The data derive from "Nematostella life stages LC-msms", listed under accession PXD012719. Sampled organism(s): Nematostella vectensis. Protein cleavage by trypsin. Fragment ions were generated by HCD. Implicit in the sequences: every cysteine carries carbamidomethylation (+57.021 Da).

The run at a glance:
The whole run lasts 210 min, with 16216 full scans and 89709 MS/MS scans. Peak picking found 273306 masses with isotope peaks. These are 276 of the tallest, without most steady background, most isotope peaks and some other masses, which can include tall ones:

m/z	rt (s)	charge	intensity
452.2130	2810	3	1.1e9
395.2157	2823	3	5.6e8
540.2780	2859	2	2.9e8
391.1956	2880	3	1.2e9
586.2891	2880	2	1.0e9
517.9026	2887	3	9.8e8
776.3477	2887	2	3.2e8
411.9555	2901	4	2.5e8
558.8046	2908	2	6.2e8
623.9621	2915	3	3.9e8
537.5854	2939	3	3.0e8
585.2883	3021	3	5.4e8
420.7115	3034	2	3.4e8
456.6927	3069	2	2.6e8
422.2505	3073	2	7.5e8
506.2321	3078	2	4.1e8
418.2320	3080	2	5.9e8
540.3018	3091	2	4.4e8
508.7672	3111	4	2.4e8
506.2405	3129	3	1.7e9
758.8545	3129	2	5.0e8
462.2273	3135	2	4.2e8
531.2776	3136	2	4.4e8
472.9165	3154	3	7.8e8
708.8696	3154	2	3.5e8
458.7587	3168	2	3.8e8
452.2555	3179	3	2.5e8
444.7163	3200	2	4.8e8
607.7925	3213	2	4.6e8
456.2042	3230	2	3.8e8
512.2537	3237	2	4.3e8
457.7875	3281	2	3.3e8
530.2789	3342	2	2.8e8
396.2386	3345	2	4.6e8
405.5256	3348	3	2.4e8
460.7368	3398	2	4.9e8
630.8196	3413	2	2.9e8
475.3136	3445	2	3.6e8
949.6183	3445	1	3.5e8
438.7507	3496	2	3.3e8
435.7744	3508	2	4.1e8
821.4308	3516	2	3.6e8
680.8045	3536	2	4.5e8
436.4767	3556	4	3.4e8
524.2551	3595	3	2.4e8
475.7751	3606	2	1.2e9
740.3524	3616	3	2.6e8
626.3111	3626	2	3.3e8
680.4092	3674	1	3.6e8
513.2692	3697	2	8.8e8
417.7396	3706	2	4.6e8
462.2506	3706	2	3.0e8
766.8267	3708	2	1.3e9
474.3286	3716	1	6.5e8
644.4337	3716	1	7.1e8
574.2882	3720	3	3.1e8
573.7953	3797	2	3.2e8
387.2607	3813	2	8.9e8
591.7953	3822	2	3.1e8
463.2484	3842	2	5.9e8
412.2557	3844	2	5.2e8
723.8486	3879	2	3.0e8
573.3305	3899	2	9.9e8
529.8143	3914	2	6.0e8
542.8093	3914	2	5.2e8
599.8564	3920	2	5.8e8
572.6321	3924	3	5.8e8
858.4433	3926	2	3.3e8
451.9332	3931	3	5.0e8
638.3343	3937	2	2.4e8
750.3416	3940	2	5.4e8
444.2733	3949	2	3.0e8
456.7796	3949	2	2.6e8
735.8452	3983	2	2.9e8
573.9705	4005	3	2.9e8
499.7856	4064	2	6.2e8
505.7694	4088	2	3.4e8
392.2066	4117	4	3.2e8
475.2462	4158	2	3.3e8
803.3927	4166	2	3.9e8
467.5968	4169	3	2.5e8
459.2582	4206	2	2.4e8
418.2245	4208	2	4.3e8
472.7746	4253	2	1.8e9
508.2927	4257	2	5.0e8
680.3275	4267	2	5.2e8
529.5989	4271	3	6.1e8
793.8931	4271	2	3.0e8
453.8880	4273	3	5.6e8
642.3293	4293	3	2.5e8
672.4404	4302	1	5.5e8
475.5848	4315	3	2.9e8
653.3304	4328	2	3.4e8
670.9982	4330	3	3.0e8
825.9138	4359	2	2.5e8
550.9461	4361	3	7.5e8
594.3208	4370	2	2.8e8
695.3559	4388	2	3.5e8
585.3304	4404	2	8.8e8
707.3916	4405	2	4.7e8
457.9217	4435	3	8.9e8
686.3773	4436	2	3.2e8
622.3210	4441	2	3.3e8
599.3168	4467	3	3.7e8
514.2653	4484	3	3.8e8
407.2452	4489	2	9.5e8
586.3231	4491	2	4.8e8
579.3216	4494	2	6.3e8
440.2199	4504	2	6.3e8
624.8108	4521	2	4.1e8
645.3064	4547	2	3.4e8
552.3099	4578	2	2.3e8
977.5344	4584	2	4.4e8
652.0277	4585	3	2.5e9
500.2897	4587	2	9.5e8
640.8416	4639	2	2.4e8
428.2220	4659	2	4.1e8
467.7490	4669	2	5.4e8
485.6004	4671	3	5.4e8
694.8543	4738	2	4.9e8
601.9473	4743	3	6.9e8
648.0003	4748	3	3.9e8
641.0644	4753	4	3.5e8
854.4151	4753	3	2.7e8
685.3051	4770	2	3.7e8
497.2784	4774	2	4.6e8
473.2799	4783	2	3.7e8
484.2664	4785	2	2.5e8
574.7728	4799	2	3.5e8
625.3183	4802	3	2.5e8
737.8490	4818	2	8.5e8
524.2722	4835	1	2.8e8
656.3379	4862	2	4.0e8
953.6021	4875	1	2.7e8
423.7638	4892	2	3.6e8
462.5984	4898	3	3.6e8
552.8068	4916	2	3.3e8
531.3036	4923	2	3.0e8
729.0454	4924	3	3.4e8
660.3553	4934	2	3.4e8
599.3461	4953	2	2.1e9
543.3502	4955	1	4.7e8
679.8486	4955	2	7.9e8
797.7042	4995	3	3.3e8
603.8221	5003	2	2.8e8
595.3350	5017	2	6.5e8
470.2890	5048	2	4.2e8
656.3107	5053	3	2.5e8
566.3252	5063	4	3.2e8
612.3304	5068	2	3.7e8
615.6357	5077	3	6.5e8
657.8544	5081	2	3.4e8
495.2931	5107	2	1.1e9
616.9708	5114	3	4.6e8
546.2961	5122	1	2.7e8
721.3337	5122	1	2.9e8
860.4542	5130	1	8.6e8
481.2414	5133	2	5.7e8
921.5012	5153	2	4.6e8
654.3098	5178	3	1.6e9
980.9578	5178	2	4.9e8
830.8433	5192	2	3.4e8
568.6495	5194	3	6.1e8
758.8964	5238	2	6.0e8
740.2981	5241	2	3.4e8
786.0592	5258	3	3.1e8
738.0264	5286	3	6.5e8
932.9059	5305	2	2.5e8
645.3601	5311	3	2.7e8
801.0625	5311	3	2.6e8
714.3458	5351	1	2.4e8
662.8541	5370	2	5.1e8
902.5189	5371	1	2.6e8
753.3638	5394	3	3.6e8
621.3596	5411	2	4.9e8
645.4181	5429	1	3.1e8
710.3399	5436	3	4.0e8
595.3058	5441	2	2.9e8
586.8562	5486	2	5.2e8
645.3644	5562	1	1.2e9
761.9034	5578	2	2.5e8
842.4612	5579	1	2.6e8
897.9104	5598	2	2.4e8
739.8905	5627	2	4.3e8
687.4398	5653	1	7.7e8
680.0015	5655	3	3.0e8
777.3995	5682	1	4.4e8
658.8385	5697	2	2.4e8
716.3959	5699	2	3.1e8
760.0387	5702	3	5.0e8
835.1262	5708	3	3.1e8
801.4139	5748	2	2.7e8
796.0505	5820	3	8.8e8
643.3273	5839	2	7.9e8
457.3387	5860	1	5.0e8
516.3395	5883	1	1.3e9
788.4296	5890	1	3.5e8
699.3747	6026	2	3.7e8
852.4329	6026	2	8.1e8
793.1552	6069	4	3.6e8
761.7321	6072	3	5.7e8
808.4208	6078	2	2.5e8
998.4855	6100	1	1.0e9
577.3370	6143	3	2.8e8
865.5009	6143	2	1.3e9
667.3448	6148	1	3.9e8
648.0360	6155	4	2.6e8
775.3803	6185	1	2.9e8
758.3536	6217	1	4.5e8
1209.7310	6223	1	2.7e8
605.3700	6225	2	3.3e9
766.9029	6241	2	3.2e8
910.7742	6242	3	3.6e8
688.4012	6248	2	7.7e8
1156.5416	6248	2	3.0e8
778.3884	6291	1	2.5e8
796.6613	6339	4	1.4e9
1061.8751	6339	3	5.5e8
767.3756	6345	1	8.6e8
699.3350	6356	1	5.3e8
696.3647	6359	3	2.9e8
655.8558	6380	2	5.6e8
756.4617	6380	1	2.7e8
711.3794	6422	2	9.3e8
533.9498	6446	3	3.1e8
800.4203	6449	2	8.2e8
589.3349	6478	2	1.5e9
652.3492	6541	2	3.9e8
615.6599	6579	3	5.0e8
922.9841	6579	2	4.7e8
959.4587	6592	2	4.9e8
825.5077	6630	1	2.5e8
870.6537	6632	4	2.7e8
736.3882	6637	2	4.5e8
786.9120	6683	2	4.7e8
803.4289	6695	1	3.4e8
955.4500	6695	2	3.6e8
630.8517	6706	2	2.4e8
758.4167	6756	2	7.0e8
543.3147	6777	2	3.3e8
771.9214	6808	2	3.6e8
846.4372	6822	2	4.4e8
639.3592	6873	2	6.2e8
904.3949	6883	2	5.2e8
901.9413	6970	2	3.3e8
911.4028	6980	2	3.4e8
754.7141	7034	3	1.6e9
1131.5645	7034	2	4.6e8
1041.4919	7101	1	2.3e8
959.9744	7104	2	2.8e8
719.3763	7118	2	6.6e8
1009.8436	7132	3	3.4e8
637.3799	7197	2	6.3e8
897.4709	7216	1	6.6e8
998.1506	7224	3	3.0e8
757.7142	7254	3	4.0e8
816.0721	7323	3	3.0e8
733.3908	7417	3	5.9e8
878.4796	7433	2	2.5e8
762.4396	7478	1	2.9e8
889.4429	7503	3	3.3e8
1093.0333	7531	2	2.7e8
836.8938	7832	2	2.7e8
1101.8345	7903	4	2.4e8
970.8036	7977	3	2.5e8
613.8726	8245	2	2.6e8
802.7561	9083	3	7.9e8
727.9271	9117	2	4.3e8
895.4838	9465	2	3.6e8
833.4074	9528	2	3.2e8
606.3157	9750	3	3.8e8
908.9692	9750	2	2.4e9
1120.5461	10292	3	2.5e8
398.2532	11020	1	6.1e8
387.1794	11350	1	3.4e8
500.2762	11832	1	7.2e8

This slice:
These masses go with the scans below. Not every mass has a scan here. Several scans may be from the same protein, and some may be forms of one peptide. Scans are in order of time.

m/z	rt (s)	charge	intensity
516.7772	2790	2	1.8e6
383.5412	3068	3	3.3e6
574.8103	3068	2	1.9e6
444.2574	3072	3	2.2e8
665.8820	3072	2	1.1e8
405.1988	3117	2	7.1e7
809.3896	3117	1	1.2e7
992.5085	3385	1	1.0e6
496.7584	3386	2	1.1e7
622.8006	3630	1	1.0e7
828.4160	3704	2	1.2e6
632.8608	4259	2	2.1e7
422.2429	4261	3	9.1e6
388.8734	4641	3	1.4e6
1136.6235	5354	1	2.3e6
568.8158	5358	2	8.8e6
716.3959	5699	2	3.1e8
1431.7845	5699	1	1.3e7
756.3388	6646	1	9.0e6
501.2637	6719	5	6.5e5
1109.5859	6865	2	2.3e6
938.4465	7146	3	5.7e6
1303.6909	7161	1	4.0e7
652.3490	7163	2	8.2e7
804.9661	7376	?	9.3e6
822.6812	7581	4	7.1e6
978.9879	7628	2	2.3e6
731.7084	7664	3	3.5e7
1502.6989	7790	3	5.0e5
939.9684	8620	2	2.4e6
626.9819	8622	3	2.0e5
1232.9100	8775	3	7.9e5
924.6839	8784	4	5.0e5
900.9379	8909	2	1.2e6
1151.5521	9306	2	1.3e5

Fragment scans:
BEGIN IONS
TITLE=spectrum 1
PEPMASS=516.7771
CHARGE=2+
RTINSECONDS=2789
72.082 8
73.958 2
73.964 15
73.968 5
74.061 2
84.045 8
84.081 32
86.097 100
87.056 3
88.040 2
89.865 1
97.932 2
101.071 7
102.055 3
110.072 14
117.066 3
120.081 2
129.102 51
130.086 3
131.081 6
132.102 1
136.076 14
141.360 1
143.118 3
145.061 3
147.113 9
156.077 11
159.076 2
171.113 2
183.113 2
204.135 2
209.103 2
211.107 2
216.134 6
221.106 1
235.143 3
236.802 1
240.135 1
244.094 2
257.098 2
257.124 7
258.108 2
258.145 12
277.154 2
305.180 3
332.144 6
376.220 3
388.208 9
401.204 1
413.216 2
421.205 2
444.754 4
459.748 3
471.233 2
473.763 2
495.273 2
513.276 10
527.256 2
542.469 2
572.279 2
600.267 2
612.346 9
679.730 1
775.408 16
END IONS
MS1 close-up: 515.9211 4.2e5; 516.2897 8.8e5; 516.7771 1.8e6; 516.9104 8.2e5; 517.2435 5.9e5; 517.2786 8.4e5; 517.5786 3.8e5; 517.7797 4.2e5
Labelled peaks: y1 147.113; y2 204.135; y3 305.180; y4 376.220; y5 513.276; y6 612.346; y7 775.408; y7++ 388.208; y8++ 444.754; b2 145.061; b3 258.145; b4 421.205; y1-H2O 129.102; y1-NH3 130.086; y5-H2O 495.273; b3-H2O 240.135; a2 117.066; int. TG-CO 131.081; int. GI-CO 143.118; int. TG 159.076; int. GI 171.113; int. HA 209.103; int. IY 277.154; int. YVHA 471.233; V immonium 72.082; T immonium 74.061; K-NH3 immonium 84.081; L/I immonium 86.097; H immonium 110.072; Y immonium 136.076
Suggested sequence: SGIYVHATGK (prob. 0.99)

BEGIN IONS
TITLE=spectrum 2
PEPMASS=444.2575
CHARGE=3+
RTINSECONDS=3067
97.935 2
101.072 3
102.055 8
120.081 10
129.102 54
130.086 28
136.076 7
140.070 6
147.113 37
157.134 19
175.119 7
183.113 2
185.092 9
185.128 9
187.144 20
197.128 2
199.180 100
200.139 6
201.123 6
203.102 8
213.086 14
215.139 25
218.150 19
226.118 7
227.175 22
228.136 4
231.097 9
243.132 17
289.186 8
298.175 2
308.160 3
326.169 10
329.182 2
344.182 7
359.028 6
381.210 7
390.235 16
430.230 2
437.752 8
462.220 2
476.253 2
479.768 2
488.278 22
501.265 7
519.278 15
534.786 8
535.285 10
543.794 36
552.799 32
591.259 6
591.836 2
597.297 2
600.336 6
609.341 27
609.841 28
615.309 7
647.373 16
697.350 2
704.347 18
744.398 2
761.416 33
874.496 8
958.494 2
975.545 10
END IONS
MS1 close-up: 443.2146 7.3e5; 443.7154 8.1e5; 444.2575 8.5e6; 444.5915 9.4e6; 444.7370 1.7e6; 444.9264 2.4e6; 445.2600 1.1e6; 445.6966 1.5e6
Labelled peaks: y1 147.113; y2 218.150; y3 289.186; y4 390.235; y5 519.278; y6 647.373; y7 761.416; y7++ 381.210; y8 874.496; y8++ 437.752; y9 975.545; y9++ 488.278; y10++ 552.799; y11++ 609.341; b2 227.175; y1-H2O 129.102; y1-NH3 130.086; y2-H2O 200.139; y2-NH3 201.123; y5-H2O 501.265; y9-NH3++ 479.768; y10-H2O++ 543.794; y11-H2O++ 600.336; a2 199.180; int. TI-CO 187.144; int. TI-H2O 197.128; int. ET-CO 203.102; int. ET-H2O 213.086; int. TI 215.139; int. IN 228.136; int. ET 231.097; int. LE 243.132; int. LET-H2O 326.169; int. TIN 329.182; int. LET 344.182; int. KETA 430.230; E immonium 102.055; y11++ isotope 609.841
Suggested sequence: LLETINKETAAK (prob. 0.99)

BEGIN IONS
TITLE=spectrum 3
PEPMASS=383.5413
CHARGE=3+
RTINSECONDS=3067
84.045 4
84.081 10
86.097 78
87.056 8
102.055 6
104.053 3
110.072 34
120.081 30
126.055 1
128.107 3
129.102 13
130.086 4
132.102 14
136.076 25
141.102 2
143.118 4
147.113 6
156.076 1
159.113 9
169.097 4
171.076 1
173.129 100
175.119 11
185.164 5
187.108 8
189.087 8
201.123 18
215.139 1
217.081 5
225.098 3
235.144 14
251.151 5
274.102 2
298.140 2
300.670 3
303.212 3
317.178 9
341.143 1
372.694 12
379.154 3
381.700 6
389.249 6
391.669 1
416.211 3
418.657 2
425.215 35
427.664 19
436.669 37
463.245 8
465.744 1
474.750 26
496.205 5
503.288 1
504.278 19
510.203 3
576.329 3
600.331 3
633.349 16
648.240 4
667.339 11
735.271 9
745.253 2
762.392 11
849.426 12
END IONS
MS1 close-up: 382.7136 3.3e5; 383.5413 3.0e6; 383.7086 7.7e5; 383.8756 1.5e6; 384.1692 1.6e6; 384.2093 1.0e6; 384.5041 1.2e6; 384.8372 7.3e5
Labelled peaks: y1 175.119; y2 303.212; y3 463.245; y4 576.329; y5 633.349; y5++ 317.178; y6 762.392; y6++ 381.700; y7 849.426; y7++ 425.215; y8++ 474.750; b2 201.123; y6-H2O++ 372.694; y7-H2O++ 416.211; y8-H2O++ 465.744; a2 173.129; int. VS-CO 159.113; int. VS-H2O 169.097; int. VS 187.108; int. SE-CO 189.087; int. SE 217.081; int. SEG 274.102; E-H2O immonium 84.045; K-NH3 immonium 84.081; L/I immonium 86.097; E immonium 102.055
Suggested sequence: SLVSEGLCKR (prob. 0.99)

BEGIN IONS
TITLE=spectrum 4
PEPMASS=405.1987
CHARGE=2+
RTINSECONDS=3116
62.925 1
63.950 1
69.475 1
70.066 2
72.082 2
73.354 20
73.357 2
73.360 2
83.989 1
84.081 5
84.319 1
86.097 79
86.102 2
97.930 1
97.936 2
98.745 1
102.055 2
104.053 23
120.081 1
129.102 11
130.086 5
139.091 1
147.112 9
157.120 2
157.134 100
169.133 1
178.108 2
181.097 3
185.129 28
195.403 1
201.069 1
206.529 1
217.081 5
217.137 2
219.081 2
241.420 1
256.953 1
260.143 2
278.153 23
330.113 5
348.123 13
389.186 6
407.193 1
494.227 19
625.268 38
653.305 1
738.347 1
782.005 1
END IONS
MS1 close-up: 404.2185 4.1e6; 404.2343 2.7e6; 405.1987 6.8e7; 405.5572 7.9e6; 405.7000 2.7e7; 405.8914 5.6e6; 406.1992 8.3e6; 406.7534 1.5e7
Labelled peaks: y1 147.112; y2 278.153; y3 407.193; y4 494.227; y5 625.268; y6 738.347; b2 185.129; y1-H2O 129.102; y1-NH3 130.086; y2-H2O 260.143; y3-H2O 389.186; a2 157.134; int. MS-H2O 201.069; int. SE 217.081; int. MS 219.081; int. MSE-H2O 330.113; int. MSE 348.123; K-NH3 immonium 84.081; L/I immonium 86.097; E immonium 102.055; M immonium 104.053
Suggested sequence: ALMSEMK (prob. 0.99)

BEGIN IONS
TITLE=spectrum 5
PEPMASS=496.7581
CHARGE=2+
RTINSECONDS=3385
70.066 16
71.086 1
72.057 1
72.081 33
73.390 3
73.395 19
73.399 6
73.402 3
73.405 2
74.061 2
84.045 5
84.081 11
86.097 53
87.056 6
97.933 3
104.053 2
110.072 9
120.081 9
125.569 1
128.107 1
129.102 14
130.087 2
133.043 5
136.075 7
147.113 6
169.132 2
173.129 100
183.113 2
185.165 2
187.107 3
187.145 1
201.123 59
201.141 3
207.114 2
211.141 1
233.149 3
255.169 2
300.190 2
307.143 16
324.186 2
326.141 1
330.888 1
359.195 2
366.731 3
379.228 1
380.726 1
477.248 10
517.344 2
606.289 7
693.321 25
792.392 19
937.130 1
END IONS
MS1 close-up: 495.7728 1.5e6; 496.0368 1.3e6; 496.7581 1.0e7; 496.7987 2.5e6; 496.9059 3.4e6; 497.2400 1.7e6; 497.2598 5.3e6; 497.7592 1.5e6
Compared with scan 3, the neutral mass is about 156.10 Da lighter. Shared peaks include that scan's b2. Moved by the same mass: that scan's y2 to 147.113 (y1 here), y3 to 307.143 (y2 here), y5 to 477.248 (y4 here), y6 to 606.289 (y5 here), y7 to 693.321 (y6 here).
Labelled peaks: y1 147.113; y2 307.143; y4 477.248; y5 606.289; y6 693.321; y7 792.392; b2 201.123; b3 300.190; y1-H2O 129.102; y1-NH3 130.087; b2-H2O 183.113; a2 173.129; int. VS 187.107; V immonium 72.081; E-H2O immonium 84.045; K-NH3 immonium 84.081; L/I immonium 86.097; C(cam) immonium 133.043
Suggested sequence: SLVSEGLCK (prob. 0.99)

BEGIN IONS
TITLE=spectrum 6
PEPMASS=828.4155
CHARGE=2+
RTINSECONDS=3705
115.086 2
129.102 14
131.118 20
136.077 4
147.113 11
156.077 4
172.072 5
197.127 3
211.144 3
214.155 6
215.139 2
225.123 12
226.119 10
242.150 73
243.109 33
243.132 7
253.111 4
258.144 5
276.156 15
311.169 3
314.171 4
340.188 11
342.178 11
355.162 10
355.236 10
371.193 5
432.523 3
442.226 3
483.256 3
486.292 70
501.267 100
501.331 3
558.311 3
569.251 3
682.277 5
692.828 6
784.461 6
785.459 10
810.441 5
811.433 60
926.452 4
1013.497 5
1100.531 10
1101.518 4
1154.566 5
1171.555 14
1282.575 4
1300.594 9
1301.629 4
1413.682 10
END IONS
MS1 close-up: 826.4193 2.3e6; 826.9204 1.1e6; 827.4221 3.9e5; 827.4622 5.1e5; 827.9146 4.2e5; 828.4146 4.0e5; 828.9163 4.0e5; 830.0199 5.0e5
Labelled peaks: y1 147.113; y2 276.156; y4 501.267; y7 811.433; y8 926.452; y9 1013.497; y10 1100.531; y11 1171.555; y12 1300.594; y13 1413.682; b2 242.150; b3 355.236; b11 1154.566; y1-H2O 129.102; y2-H2O 258.144; y4-H2O 483.256; y12-H2O 1282.575; b2-NH3 225.123; a2 214.155; int. VP 197.127; int. IE-CO 215.139; int. PQ 226.119; int. IE 243.132; int. PNV 311.169; int. IEA 314.171; int. PQE 355.162; int. QIE 371.193; int. QIEA 442.226
Suggested sequence: LQIEASSDPNVPQEK via the M+1 peak (prob. 0.99)

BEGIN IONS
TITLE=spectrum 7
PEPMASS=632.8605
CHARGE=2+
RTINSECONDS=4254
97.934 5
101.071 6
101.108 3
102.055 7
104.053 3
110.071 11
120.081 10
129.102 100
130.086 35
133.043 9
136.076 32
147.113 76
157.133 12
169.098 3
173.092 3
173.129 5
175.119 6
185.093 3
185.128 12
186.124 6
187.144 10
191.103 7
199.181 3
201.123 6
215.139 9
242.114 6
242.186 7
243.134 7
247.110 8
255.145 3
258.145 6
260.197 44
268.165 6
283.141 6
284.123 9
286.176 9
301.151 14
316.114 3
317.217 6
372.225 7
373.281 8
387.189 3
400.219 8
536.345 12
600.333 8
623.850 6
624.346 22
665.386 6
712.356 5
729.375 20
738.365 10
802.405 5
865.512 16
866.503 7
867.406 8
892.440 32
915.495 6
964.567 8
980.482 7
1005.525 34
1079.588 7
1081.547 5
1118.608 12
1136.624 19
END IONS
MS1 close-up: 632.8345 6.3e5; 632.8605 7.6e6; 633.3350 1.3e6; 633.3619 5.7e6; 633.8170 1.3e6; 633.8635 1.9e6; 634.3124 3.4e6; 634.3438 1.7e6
Labelled peaks: y1 147.113; y2 260.197; y3 373.281; y4 536.345; y5 665.386; y8 964.567; y9 1079.588; y10 1136.624; b2 186.124; b3 301.151; b4 400.219; b6 600.333; b7 729.375; b8 892.440; b9 1005.525; b10 1118.608; y1-H2O 129.102; y1-NH3 130.086; y2-H2O 242.186; b2-NH3 169.098; b3-H2O 283.141; b3-NH3 284.123; b7-NH3 712.356; a1 101.108; a4 372.225; precursor-H2O++ 623.850; precursor-NH3++ 624.346; int. SI-CO 173.129; int. SI 201.123; int. IE-CO 215.139; int. IE 243.134; E immonium 102.055; Y immonium 136.076
Suggested sequence: KGDVSIEYIIK (prob. 0.99)

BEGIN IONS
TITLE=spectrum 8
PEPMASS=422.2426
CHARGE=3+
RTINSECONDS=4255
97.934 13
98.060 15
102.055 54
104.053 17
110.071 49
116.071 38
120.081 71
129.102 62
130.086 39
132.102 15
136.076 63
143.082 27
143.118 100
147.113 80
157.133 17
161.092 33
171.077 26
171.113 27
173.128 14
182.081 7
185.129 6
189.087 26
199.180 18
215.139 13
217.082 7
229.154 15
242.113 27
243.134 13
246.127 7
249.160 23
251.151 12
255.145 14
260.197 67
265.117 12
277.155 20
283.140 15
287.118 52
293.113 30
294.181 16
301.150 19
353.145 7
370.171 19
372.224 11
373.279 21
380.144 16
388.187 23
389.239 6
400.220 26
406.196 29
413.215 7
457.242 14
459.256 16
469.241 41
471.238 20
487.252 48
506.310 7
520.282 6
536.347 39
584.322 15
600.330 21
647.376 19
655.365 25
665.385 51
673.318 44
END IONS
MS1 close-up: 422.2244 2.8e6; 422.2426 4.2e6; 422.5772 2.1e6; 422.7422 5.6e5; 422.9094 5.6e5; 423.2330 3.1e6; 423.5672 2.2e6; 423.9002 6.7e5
The same neutral mass as scan 7, at another charge and at about the same time. Shared peaks include scan 7's b3, b4, b6, y1, y2, y3, y4 and y5.
Labelled peaks: y1 147.113; y2 260.197; y3 373.279; y4 536.347; y5 665.385; b3 301.150; b4 400.220; b5 487.252; b6 600.330; y1-H2O 129.102; y1-NH3 130.086; y5-H2O 647.376; b3-H2O 283.140; b5-H2O 469.241; a4 372.224; a5 459.256; int. IEY-H2O 388.187; int. IEY 406.196; E immonium 102.055; Y immonium 136.076
Suggested sequence: KGDVSIEYIIK (prob. 0.99)

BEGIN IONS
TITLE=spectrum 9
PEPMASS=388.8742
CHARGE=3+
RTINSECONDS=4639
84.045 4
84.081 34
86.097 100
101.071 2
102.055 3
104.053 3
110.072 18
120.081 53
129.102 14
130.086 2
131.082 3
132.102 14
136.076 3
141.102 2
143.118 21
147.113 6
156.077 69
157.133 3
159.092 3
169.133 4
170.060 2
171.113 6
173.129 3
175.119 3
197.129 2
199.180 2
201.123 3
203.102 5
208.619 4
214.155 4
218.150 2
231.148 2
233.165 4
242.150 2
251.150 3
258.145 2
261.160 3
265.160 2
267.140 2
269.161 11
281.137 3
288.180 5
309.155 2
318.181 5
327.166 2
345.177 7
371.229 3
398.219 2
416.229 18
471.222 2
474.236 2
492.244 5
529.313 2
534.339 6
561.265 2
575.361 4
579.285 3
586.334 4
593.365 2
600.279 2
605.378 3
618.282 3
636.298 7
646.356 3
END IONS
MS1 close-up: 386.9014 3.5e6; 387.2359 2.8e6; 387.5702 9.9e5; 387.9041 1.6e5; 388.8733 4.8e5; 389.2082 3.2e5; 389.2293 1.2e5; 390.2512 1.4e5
Labelled peaks: y1 156.077; y2 269.161; y3 416.229; y3++ 208.619; y4 529.313; y4++ 265.160; y5 586.334; b3 345.177; b4 492.244; b6 636.298; y2-H2O 251.150; y3-H2O 398.219; b3-H2O 327.166; b4-H2O 474.236; b5-H2O 561.265; b5-H2O++ 281.137; b6-H2O 618.282; int. GI-CO 143.118; int. GI 171.113; int. IF-CO 233.165; int. SGI 258.145; int. IF 261.160; int. GIF 318.181; E-H2O immonium 84.045; K-NH3 immonium 84.081; L/I immonium 86.097; E immonium 102.055; H immonium 110.072; F immonium 120.081
Suggested sequence: KSEFSGIFLH (prob. 0.99)

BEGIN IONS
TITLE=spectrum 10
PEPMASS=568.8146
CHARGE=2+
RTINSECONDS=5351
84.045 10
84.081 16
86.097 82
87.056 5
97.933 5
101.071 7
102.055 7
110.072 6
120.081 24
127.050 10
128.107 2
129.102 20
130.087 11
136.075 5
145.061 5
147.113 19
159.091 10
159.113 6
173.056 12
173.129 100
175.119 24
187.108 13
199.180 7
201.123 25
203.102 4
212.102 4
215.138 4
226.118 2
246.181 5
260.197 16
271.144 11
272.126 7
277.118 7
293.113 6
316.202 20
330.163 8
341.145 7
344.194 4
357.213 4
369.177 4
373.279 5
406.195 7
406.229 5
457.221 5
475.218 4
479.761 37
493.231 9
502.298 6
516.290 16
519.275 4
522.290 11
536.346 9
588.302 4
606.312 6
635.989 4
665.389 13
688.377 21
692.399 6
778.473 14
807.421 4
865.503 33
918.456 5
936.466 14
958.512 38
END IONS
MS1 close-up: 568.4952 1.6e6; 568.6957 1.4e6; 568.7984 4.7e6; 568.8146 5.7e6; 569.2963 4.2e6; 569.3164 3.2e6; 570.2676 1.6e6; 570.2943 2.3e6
Compared with scan 8, the neutral mass is about 128.09 Da lighter. Shared peaks include scan 8's y1, y2, y3, y4 and y5. Shifted by that mass: that scan's b3 to 173.056 (b2 here), b4 to 272.126 (b3 here).
Labelled peaks: y1 147.113; y2 260.197; y3 373.279; y4 536.346; y5 665.389; y6 778.473; y7 865.503; b2 173.056; b3 272.126; y1-H2O 129.102; y1-NH3 130.087; b4-H2O 341.145; a2 145.061; int. IEY 406.195; int. SIEY 493.231; E-H2O immonium 84.045; K-NH3 immonium 84.081; L/I immonium 86.097; E immonium 102.055; Y immonium 136.075
Suggested sequence: GDVSIEYIIK (prob. 0.99)

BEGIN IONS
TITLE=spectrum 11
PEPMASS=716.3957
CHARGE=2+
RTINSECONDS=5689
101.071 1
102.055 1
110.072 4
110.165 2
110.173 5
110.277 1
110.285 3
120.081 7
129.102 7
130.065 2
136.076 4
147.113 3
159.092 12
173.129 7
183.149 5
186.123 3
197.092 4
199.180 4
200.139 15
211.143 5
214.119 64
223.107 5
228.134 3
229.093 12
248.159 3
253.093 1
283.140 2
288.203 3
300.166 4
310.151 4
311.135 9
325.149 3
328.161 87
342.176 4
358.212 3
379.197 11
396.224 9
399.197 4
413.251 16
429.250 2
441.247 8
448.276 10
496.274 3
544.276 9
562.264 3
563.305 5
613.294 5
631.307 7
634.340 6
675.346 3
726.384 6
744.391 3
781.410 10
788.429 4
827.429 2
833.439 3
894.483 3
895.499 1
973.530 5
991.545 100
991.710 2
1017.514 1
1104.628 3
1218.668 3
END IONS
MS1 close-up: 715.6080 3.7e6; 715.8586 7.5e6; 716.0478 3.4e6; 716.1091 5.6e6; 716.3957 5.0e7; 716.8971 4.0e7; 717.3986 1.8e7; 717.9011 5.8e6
Labelled peaks: y1 147.113; y2 248.159; y4 448.276; y5 563.305; y6 634.340; y7 781.410; y9 991.545; y9++ 496.274; y10 1104.628; y11 1218.668; b2 214.119; b3 328.161; b4 441.247; y1-H2O 129.102; y9-H2O 973.530; b2-NH3 197.092; b3-H2O 310.151; b3-NH3 311.135; a2 186.123; a3 300.166; a4 413.251; int. IP-CO 183.149; int. NI-CO 200.139; int. IP 211.143; int. NI 228.134; int. NN 229.093; int. NNI 342.176; int. PIF 358.212; int. PIFA 429.250; int. PIFAD 544.276; int. PIFADS 631.307; F immonium 120.081
Suggested sequence: VNNIPIFADSITK (prob. 0.99)

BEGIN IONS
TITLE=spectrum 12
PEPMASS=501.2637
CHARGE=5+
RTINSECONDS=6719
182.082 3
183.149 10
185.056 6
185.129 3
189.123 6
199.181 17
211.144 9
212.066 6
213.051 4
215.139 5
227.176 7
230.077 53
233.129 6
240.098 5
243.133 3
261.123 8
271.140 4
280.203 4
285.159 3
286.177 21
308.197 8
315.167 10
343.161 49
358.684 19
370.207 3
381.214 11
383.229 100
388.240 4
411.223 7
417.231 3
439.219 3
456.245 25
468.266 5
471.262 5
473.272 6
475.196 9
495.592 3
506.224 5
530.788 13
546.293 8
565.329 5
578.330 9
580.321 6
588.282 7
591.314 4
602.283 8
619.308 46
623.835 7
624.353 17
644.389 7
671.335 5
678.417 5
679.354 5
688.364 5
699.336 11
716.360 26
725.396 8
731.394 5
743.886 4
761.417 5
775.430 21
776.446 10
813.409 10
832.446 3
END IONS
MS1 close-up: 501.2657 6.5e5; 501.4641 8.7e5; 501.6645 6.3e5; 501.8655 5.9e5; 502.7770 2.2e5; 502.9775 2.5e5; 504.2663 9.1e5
Labelled peaks: y4 468.266; y6 624.353; y7 761.417; y7++ 381.214; y8 832.446; y9++ 473.272; y10++ 530.788; y11++ 580.321; y12++ 623.835; b4 475.196; b5 588.282; y13-NH3++ 679.354
Suggested sequence: TCNVLVALEQQSVDIAHGVHVGR (prob. 0.90)

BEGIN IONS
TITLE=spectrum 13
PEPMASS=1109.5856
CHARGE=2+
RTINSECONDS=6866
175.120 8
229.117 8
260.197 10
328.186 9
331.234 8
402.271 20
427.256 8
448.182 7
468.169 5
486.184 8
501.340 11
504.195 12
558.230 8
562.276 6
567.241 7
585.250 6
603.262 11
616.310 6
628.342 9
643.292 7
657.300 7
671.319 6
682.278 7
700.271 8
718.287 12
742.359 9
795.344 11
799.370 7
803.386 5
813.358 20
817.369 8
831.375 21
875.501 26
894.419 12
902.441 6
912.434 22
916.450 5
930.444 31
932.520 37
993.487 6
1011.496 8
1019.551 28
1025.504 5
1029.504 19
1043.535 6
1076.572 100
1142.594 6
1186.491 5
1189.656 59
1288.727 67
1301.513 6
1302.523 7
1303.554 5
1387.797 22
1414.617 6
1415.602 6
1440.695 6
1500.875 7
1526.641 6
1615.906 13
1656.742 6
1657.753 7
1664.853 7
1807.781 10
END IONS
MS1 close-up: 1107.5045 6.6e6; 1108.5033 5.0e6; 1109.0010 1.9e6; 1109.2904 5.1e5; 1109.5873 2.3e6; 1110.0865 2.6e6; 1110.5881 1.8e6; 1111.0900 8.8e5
Labelled peaks: no ion series assigned
Suggested sequence: unassigned

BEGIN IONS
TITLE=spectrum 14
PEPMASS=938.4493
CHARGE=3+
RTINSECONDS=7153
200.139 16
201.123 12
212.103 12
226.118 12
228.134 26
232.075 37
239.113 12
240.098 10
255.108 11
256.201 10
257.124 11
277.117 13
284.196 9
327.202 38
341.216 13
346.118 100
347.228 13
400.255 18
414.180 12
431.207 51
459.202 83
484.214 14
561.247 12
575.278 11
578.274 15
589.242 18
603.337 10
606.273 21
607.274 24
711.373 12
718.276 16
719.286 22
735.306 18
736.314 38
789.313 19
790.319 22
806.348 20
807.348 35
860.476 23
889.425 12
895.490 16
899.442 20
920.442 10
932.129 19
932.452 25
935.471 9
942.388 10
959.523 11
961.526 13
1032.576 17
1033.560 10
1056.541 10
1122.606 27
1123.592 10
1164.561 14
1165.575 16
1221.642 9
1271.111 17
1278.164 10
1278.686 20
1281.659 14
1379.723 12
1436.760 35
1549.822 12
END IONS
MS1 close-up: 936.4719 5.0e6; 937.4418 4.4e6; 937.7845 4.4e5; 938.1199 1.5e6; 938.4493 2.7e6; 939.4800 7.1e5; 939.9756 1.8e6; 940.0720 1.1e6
Labelled peaks: no ion series assigned
Suggested sequence: unknown

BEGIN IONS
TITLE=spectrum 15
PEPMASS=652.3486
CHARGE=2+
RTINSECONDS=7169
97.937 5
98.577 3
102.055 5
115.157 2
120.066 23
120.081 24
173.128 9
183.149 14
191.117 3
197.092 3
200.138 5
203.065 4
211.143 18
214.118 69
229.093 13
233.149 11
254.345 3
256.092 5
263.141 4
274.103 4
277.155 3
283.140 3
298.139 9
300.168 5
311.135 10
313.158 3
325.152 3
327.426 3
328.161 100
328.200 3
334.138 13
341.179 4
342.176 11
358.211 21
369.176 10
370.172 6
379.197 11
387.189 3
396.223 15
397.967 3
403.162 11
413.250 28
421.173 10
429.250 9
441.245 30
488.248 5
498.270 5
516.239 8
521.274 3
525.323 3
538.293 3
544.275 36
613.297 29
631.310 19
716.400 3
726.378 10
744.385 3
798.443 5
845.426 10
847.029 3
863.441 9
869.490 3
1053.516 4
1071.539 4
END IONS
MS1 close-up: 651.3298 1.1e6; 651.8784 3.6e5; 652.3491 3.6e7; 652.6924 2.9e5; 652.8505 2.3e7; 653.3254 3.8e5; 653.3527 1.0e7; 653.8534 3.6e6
Relative to scan 11, the neutral mass is about 128.09 Da lighter. The peaks in common include that scan's b2, b3 and b4. Shifted by that mass: scan 11's y2 to 120.066 (y1 here), y9 to 863.441 (y8 here).
Labelled peaks: y1 120.066; y2 233.149; y8 863.441; b2 214.118; b3 328.161; b4 441.245; b5 538.293; b7 798.443; b8 869.490; b10 1071.539; y1-H2O 102.055; y8-H2O 845.426; b2-NH3 197.092; b3-NH3 311.135; b5-NH3 521.274; b10-H2O 1053.516; a3 300.168; a4 413.250; int. IP-CO 183.149; int. DS 203.065; int. IP 211.143; int. NN 229.093; int. ADS-H2O 256.092; int. ADS 274.103; int. FAD 334.138; int. NNI 342.176; int. PIF 358.211; int. ADSI 387.189; int. FADS 421.173; int. PIFA 429.250; int. PIFAD 544.275; int. PIFADS 631.310; F immonium 120.081
Suggested sequence: VNNIPIFADSIT (prob. 0.99)

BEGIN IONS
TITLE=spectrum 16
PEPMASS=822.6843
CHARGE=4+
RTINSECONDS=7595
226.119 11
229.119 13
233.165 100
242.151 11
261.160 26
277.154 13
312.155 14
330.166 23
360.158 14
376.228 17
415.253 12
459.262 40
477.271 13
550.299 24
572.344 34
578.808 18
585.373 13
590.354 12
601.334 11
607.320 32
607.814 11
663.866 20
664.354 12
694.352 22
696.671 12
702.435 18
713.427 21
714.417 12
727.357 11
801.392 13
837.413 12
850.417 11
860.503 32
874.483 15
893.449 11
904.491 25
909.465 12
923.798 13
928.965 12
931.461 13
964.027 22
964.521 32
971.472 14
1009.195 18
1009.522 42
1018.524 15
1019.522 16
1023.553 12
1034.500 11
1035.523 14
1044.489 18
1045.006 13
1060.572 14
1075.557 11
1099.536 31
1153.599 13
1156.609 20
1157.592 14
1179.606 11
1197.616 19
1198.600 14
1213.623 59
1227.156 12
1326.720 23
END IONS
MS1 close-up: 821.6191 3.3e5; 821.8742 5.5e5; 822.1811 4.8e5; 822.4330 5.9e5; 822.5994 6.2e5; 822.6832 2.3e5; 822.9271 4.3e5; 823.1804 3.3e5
Labelled peaks: y7 702.435; y9 874.483; y11++ 550.299; y12 1156.609; y12++ 578.808; y13 1213.623; y13++ 607.320; y14 1326.720; y14++ 663.866; y20++ 964.027; y29+++ 1009.195; b2 261.160; y21-NH3++ 1019.522; b17-H2O++ 971.472; b22-H2O++ 1197.616; a2 233.165; int. AGL 242.151; int. DTI-H2O 312.155; int. DTI 330.166; int. PSGLFV 601.334; y20++ isotope 964.521; y29+++ isotope 1009.522
Suggested sequence: FLDEDTIFHLQPSGLFVIGGPQGDAGLTGRK via the M+2 peak (prob. 0.70); alternatively FLDEDTIFHLQ[Deamidated]PSGLFVIGGPQGDAGLTGRK via the M+1 peak (prob. 0.15)

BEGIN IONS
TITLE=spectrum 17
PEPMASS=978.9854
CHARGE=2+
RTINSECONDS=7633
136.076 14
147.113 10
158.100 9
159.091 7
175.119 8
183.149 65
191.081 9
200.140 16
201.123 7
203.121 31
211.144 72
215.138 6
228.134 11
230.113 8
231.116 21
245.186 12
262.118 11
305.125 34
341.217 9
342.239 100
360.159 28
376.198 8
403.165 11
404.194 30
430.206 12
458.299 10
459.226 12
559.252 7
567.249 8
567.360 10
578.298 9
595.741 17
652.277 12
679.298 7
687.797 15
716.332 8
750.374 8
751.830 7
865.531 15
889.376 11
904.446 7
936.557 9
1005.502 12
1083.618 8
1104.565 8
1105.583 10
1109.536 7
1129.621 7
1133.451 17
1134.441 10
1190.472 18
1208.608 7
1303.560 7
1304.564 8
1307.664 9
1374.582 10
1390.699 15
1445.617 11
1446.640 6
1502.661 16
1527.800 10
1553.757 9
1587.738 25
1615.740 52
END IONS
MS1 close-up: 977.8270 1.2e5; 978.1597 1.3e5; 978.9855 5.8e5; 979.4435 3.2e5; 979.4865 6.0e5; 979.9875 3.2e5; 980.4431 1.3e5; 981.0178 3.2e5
Labelled peaks: y2 245.186; y3 342.239; b4 430.206; b5 559.252; b8 889.376; b10 1133.451; b11 1190.472; b11++ 595.741; b12 1303.560; b12++ 652.277; b13 1374.582; b13++ 687.797; b14 1445.617; b15 1502.661; b15++ 751.830; b16 1615.740; b13-NH3++ 679.298; b18-H2O++ 904.446; a16 1587.738; b12 isotope 1304.564
Suggested sequence: RGTDECGIEDGLAAGLPLL (prob. 0.99)

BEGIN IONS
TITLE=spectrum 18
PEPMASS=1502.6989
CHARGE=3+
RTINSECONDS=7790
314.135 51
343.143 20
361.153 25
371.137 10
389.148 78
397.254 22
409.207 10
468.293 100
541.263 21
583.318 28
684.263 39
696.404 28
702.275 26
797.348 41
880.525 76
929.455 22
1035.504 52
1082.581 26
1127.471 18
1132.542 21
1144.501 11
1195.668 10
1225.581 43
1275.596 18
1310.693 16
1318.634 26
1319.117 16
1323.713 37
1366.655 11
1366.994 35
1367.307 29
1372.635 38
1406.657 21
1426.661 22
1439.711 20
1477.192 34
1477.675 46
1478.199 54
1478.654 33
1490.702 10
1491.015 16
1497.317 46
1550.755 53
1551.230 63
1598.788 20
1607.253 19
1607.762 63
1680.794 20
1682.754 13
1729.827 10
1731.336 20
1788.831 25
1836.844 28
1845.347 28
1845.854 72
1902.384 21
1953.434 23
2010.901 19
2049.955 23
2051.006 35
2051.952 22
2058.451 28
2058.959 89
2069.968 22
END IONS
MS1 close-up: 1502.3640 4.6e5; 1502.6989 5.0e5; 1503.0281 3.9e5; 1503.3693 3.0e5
Labelled peaks: y3 397.254; y4 468.293; y5 583.318; y6 696.404; y8 880.525; y10 1082.581; y11 1195.668; y12 1323.713; y14 1598.788; y15 1729.827; y16++ 929.455; y18 2069.968; y18++ 1035.504; y20++ 1132.542; y22++ 1225.581; y24++ 1318.634; y26++ 1426.661; y27++ 1477.192; y29++ 1607.253; y30++ 1680.794; y31++ 1731.336; y33++ 1845.347; b10 1144.501; y33-NH3++ 1836.844; b7-H2O 797.348; b10-NH3 1127.471; y29++ isotope 1607.762; y33++ isotope 1845.854
Suggested sequence: MEPLDTQNNTFLFTSESVGEGHPDKMCDQISDAILDAHLK via the M+2 peak (prob. 0.60); alternatively MEPLDTQNN[Deamidated]TFLFTSESVGEGHPDKMCDQISDAILDAHLK via the M+1 peak (prob. 0.35)

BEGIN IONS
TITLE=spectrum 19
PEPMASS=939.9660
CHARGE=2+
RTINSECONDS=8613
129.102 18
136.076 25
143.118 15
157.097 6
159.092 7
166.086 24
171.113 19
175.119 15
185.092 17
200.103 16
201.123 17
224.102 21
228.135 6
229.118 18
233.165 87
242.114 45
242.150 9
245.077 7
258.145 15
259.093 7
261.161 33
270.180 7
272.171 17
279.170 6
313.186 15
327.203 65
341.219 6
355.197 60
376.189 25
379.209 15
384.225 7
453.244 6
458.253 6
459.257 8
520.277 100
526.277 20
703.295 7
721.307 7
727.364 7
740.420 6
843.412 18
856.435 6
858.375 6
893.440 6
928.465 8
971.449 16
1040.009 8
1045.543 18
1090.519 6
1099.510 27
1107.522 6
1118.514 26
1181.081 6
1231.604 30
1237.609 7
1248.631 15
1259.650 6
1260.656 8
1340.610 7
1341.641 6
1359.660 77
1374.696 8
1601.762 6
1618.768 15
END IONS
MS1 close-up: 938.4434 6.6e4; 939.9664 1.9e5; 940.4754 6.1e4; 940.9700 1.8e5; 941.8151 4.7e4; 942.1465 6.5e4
Labelled peaks: y1 166.086; y2 279.170; y5 520.277; y9 1045.543; y12 1374.696; y14 1618.768; b2 261.161; b3 376.189; b6 721.307; b9 1118.514; b10 1231.604; b11 1359.660; y14-NH3 1601.762; b6-H2O 703.295; b11-H2O 1341.641; a2 233.165; a9 1090.519; int. GL-CO 143.118; int. PS-CO 157.097; int. GL 171.113; int. PS 185.092; int. LD-CO 201.123; int. PSG-H2O 224.102; int. LD 229.118; int. PSG 242.114; int. LQ 242.150; int. DE 245.077; int. SGL 258.145; int. PSGL 355.197; int. HLQ 379.209; int. FHLQ 526.277
Suggested sequence: FLDEDTIFHLQPSGLF (prob. 0.98)

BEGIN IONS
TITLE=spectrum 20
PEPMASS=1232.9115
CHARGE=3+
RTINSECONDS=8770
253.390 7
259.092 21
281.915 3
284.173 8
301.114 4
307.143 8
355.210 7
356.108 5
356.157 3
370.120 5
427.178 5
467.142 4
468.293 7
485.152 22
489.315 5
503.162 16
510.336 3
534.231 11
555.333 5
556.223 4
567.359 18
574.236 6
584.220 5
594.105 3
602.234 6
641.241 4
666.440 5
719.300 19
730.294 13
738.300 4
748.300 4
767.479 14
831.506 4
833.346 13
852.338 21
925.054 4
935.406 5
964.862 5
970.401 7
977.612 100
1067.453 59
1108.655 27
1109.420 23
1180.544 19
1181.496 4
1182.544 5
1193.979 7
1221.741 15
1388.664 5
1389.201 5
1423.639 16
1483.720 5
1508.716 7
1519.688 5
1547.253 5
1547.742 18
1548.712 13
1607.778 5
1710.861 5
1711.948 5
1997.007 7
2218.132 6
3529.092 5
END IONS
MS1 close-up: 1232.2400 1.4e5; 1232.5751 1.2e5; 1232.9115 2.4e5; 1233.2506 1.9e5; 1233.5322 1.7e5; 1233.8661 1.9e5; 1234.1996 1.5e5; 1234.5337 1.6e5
Labelled peaks: y2 284.173; y3 355.210; y4 468.293; y5 567.359; y6 666.440; y7 767.479; y9 977.612; y9++ 489.315; y10 1108.655; y11 1221.741; y18 1997.007; y29++ 1547.253; b2 259.092; b4 503.162; b5 602.234; b7 730.294; y25-NH3++ 1388.664; b3-H2O 370.120; b4-H2O 485.152; b5-H2O 584.220; b6-H2O 641.241; a5 574.236; int. GDQ 301.114
Suggested sequence: EEEDVGAGDQGLMFGYATDETEELMPLTVVLAHK via the M+2 peak (prob. 0.75); alternatively EEEDVGAGDQ[Deamidated]GLMFGYATDETEELMPLTVVLAHK via the M+1 peak (prob. 0.15)

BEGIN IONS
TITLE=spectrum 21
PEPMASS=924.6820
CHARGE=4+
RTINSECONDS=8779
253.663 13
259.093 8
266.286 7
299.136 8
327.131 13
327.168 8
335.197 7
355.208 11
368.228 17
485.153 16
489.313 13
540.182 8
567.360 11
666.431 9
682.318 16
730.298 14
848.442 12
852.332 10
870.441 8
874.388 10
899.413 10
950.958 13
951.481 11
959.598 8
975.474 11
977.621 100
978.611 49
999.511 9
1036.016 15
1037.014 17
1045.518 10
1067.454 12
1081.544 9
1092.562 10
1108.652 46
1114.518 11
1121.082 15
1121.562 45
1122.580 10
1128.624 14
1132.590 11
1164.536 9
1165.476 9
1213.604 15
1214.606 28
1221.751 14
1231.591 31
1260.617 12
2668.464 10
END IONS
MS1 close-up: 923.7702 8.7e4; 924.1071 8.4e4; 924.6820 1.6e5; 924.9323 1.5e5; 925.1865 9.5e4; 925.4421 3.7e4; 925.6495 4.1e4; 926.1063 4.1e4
Labelled peaks: y3 355.208; y5 567.360; y6 666.431; y9 977.621; y9++ 489.313; y10 1108.652; y11 1221.751; b2 259.093; b7 730.298; y9-H2O 959.598; b4-H2O 485.153
Suggested sequence: EEEDVGAGDQGLMFGYATDETEELMPLTVVLAHK via the M+1 peak (prob. 0.50); alternatively EEEDVGAGDQ[Deamidated]GLMFGYATDETEELMPLTVVLAHK (prob. 0.10)

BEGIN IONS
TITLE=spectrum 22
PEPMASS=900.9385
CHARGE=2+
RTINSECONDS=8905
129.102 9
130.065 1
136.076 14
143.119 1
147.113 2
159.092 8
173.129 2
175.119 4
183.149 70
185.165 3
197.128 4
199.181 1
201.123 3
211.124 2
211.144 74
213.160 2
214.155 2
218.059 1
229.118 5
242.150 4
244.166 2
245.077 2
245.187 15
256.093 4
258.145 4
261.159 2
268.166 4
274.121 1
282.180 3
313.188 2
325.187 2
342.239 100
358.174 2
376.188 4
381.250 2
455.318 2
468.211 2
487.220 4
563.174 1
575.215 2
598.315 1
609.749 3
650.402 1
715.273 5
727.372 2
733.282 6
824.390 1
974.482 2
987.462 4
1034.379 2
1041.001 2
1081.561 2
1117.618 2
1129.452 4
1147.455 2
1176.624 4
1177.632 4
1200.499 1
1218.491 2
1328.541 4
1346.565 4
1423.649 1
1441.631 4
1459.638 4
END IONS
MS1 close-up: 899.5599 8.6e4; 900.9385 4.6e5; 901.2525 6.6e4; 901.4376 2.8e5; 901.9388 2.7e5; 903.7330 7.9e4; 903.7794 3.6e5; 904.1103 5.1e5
Relative to scan 17, the neutral mass is about 156.09 Da lighter. Shared peaks include scan 17's y2 and y3. Shifted by that mass: that scan's b8 to 733.282 (b7 here), b11 to 1034.379 (b10 here), b12 to 1147.455 (b11 here), b13 to 1218.491 (b12 here), b15 to 1346.565 (b14 here).
Labelled peaks: y2 245.187; y3 342.239; y4 455.318; b5 563.174; b7 733.282; b10 1034.379; b11 1147.455; b12 1218.491; b14 1346.565; b15 1459.638; b3-H2O 256.093; b7-H2O 715.273; b11-H2O 1129.452; b12-H2O 1200.499; b14-H2O 1328.541; b15-H2O 1441.631; int. GLA 242.150; int. GLP 268.166; int. GLAA 313.188; int. GLPL 381.250
Suggested sequence: GTDECGIEDGLAAGLPLL (prob. 0.90)

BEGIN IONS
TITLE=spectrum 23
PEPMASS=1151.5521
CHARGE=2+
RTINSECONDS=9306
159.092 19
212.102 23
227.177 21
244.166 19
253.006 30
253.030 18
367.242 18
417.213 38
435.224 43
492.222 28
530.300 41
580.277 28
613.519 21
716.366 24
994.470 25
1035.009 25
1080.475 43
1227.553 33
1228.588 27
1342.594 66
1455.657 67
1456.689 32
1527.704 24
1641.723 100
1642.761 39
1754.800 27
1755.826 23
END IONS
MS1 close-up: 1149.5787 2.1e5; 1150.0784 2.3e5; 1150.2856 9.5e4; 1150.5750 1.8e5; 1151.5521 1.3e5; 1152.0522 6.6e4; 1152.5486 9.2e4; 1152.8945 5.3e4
Labelled peaks: y4 492.222; y9 1080.475; y10 1227.553; y11 1342.594; y12 1455.657; y14 1641.723; y15 1754.800; b4 435.224; b4-H2O 417.213; b5-H2O 530.300; int. II 227.177
Suggested sequence: LGYTIIDALDFSQEMLNCAK (prob. 0.90)

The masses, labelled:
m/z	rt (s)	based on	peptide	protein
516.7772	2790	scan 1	SGIYVHATGK	Peptidase C1A papain C-terminal domain-containing protein (A7SDR5)
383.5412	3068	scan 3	SLVSEGLCKR	S-adenosylmethionine synthase (A7SEP5)
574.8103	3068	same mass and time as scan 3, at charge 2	SLVSEGLCKR	S-adenosylmethionine synthase (A7SEP5)
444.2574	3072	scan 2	LLETINKETAAK	Uncharacterized protein (A7T1D0)
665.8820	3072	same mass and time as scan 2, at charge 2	LLETINKETAAK	Uncharacterized protein (A7T1D0)
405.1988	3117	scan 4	ALMSEMK	Uncharacterized protein (A7T1D0)
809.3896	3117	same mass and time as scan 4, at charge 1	ALMSEMK	Uncharacterized protein (A7T1D0)
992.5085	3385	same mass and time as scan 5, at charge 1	SLVSEGLCK	S-adenosylmethionine synthase (A7SEP5)
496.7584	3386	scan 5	SLVSEGLCK	S-adenosylmethionine synthase (A7SEP5)
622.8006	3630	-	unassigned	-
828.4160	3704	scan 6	LQIEASSDPNVPQEK via the M+1 peak	Protein kinase C and casein kinase substrate in neurons protein 1 (A7S0K6)
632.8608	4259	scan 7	KGDVSIEYIIK	Uncharacterized protein (A7T1D0)
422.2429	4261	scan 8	KGDVSIEYIIK	Uncharacterized protein (A7T1D0)
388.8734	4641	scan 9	KSEFSGIFLH	Protein kinase C and casein kinase substrate in neurons protein 1 (A7S0K6)
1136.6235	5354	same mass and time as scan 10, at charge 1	GDVSIEYIIK	Uncharacterized protein (A7T1D0)
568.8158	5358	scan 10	GDVSIEYIIK	Uncharacterized protein (A7T1D0)
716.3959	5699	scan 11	VNNIPIFADSITK	Uncharacterized protein (A7T1D0)
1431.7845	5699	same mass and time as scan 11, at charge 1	VNNIPIFADSITK	Uncharacterized protein (A7T1D0)
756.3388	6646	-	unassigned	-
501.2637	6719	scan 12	TCNVLVALEQQSVDIAHGVHVGR	S-adenosylmethionine synthase (A7SEP5)
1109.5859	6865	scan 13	unassigned	-
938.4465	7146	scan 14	unassigned	-
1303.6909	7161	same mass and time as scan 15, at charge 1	VNNIPIFADSIT	Uncharacterized protein (A7T1D0)
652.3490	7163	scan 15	VNNIPIFADSIT	Uncharacterized protein (A7T1D0)
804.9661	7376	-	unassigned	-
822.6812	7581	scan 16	FLDEDTIFHLQPSGLFVIGGPQGDAGLTGRK via the M+2 peak (uncertain)	S-adenosylmethionine synthase (A7SEP5)
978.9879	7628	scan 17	RGTDECGIEDGLAAGLPLL	Peptidase C1A papain C-terminal domain-containing protein (A7SDR5)
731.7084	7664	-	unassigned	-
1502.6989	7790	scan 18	MEPLDTQNNTFLFTSESVGEGHPDKMCDQISDAILDAHLK via the M+2 peak (uncertain)	S-adenosylmethionine synthase (A7SEP5)
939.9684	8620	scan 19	FLDEDTIFHLQPSGLF	S-adenosylmethionine synthase (A7SEP5)
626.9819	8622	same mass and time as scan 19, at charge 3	FLDEDTIFHLQPSGLF	S-adenosylmethionine synthase (A7SEP5)
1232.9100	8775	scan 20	EEEDVGAGDQGLMFGYATDETEELMPLTVVLAHK via the M+2 peak (uncertain)	S-adenosylmethionine synthase (A7SEP5)
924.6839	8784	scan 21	EEEDVGAGDQGLMFGYATDETEELMPLTVVLAHK via the M+1 peak (uncertain)	S-adenosylmethionine synthase (A7SEP5), if the peptide is right
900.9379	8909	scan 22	GTDECGIEDGLAAGLPLL	Peptidase C1A papain C-terminal domain-containing protein (A7SDR5)
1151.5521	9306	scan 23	LGYTIIDALDFSQEMLNCAK	Methyltransferase domain-containing protein (A7T2F0)

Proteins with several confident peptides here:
- Scans 1, 17 and 22: 3 peptides of Peptidase C1A papain C-terminal domain-containing protein (NEMVEDRAFT_v1g233056, A7SDR5). These scans cover residues 243-252 and 293-311 of its 311 residues.
- Scans 2, 4, 7, 8, 10, 11 and 15: 6 peptides of Uncharacterized protein (NEMVEDRAFT_v1g248489, A7T1D0). These scans cover residues 4-14, 64-70, 85-96 and 109-121 of its 121 residues.
- Scans 3, 5, 12, 16, 18, 19 and 20: 7 peptides of S-adenosylmethionine synthase (NEMVEDRAFT_v1g237177, A7SEP5). These scans cover residues 21-60, 116-172, 248-278 and 317-326 of its 407 residues. Scan 21 may belong here too.
- Scans 6 and 9: 2 peptides of Protein kinase C and casein kinase substrate in neurons protein 1 (NEMVEDRAFT_v1g229120, A7S0K6). These scans cover residues 174-188 and 262-271 of its 439 residues.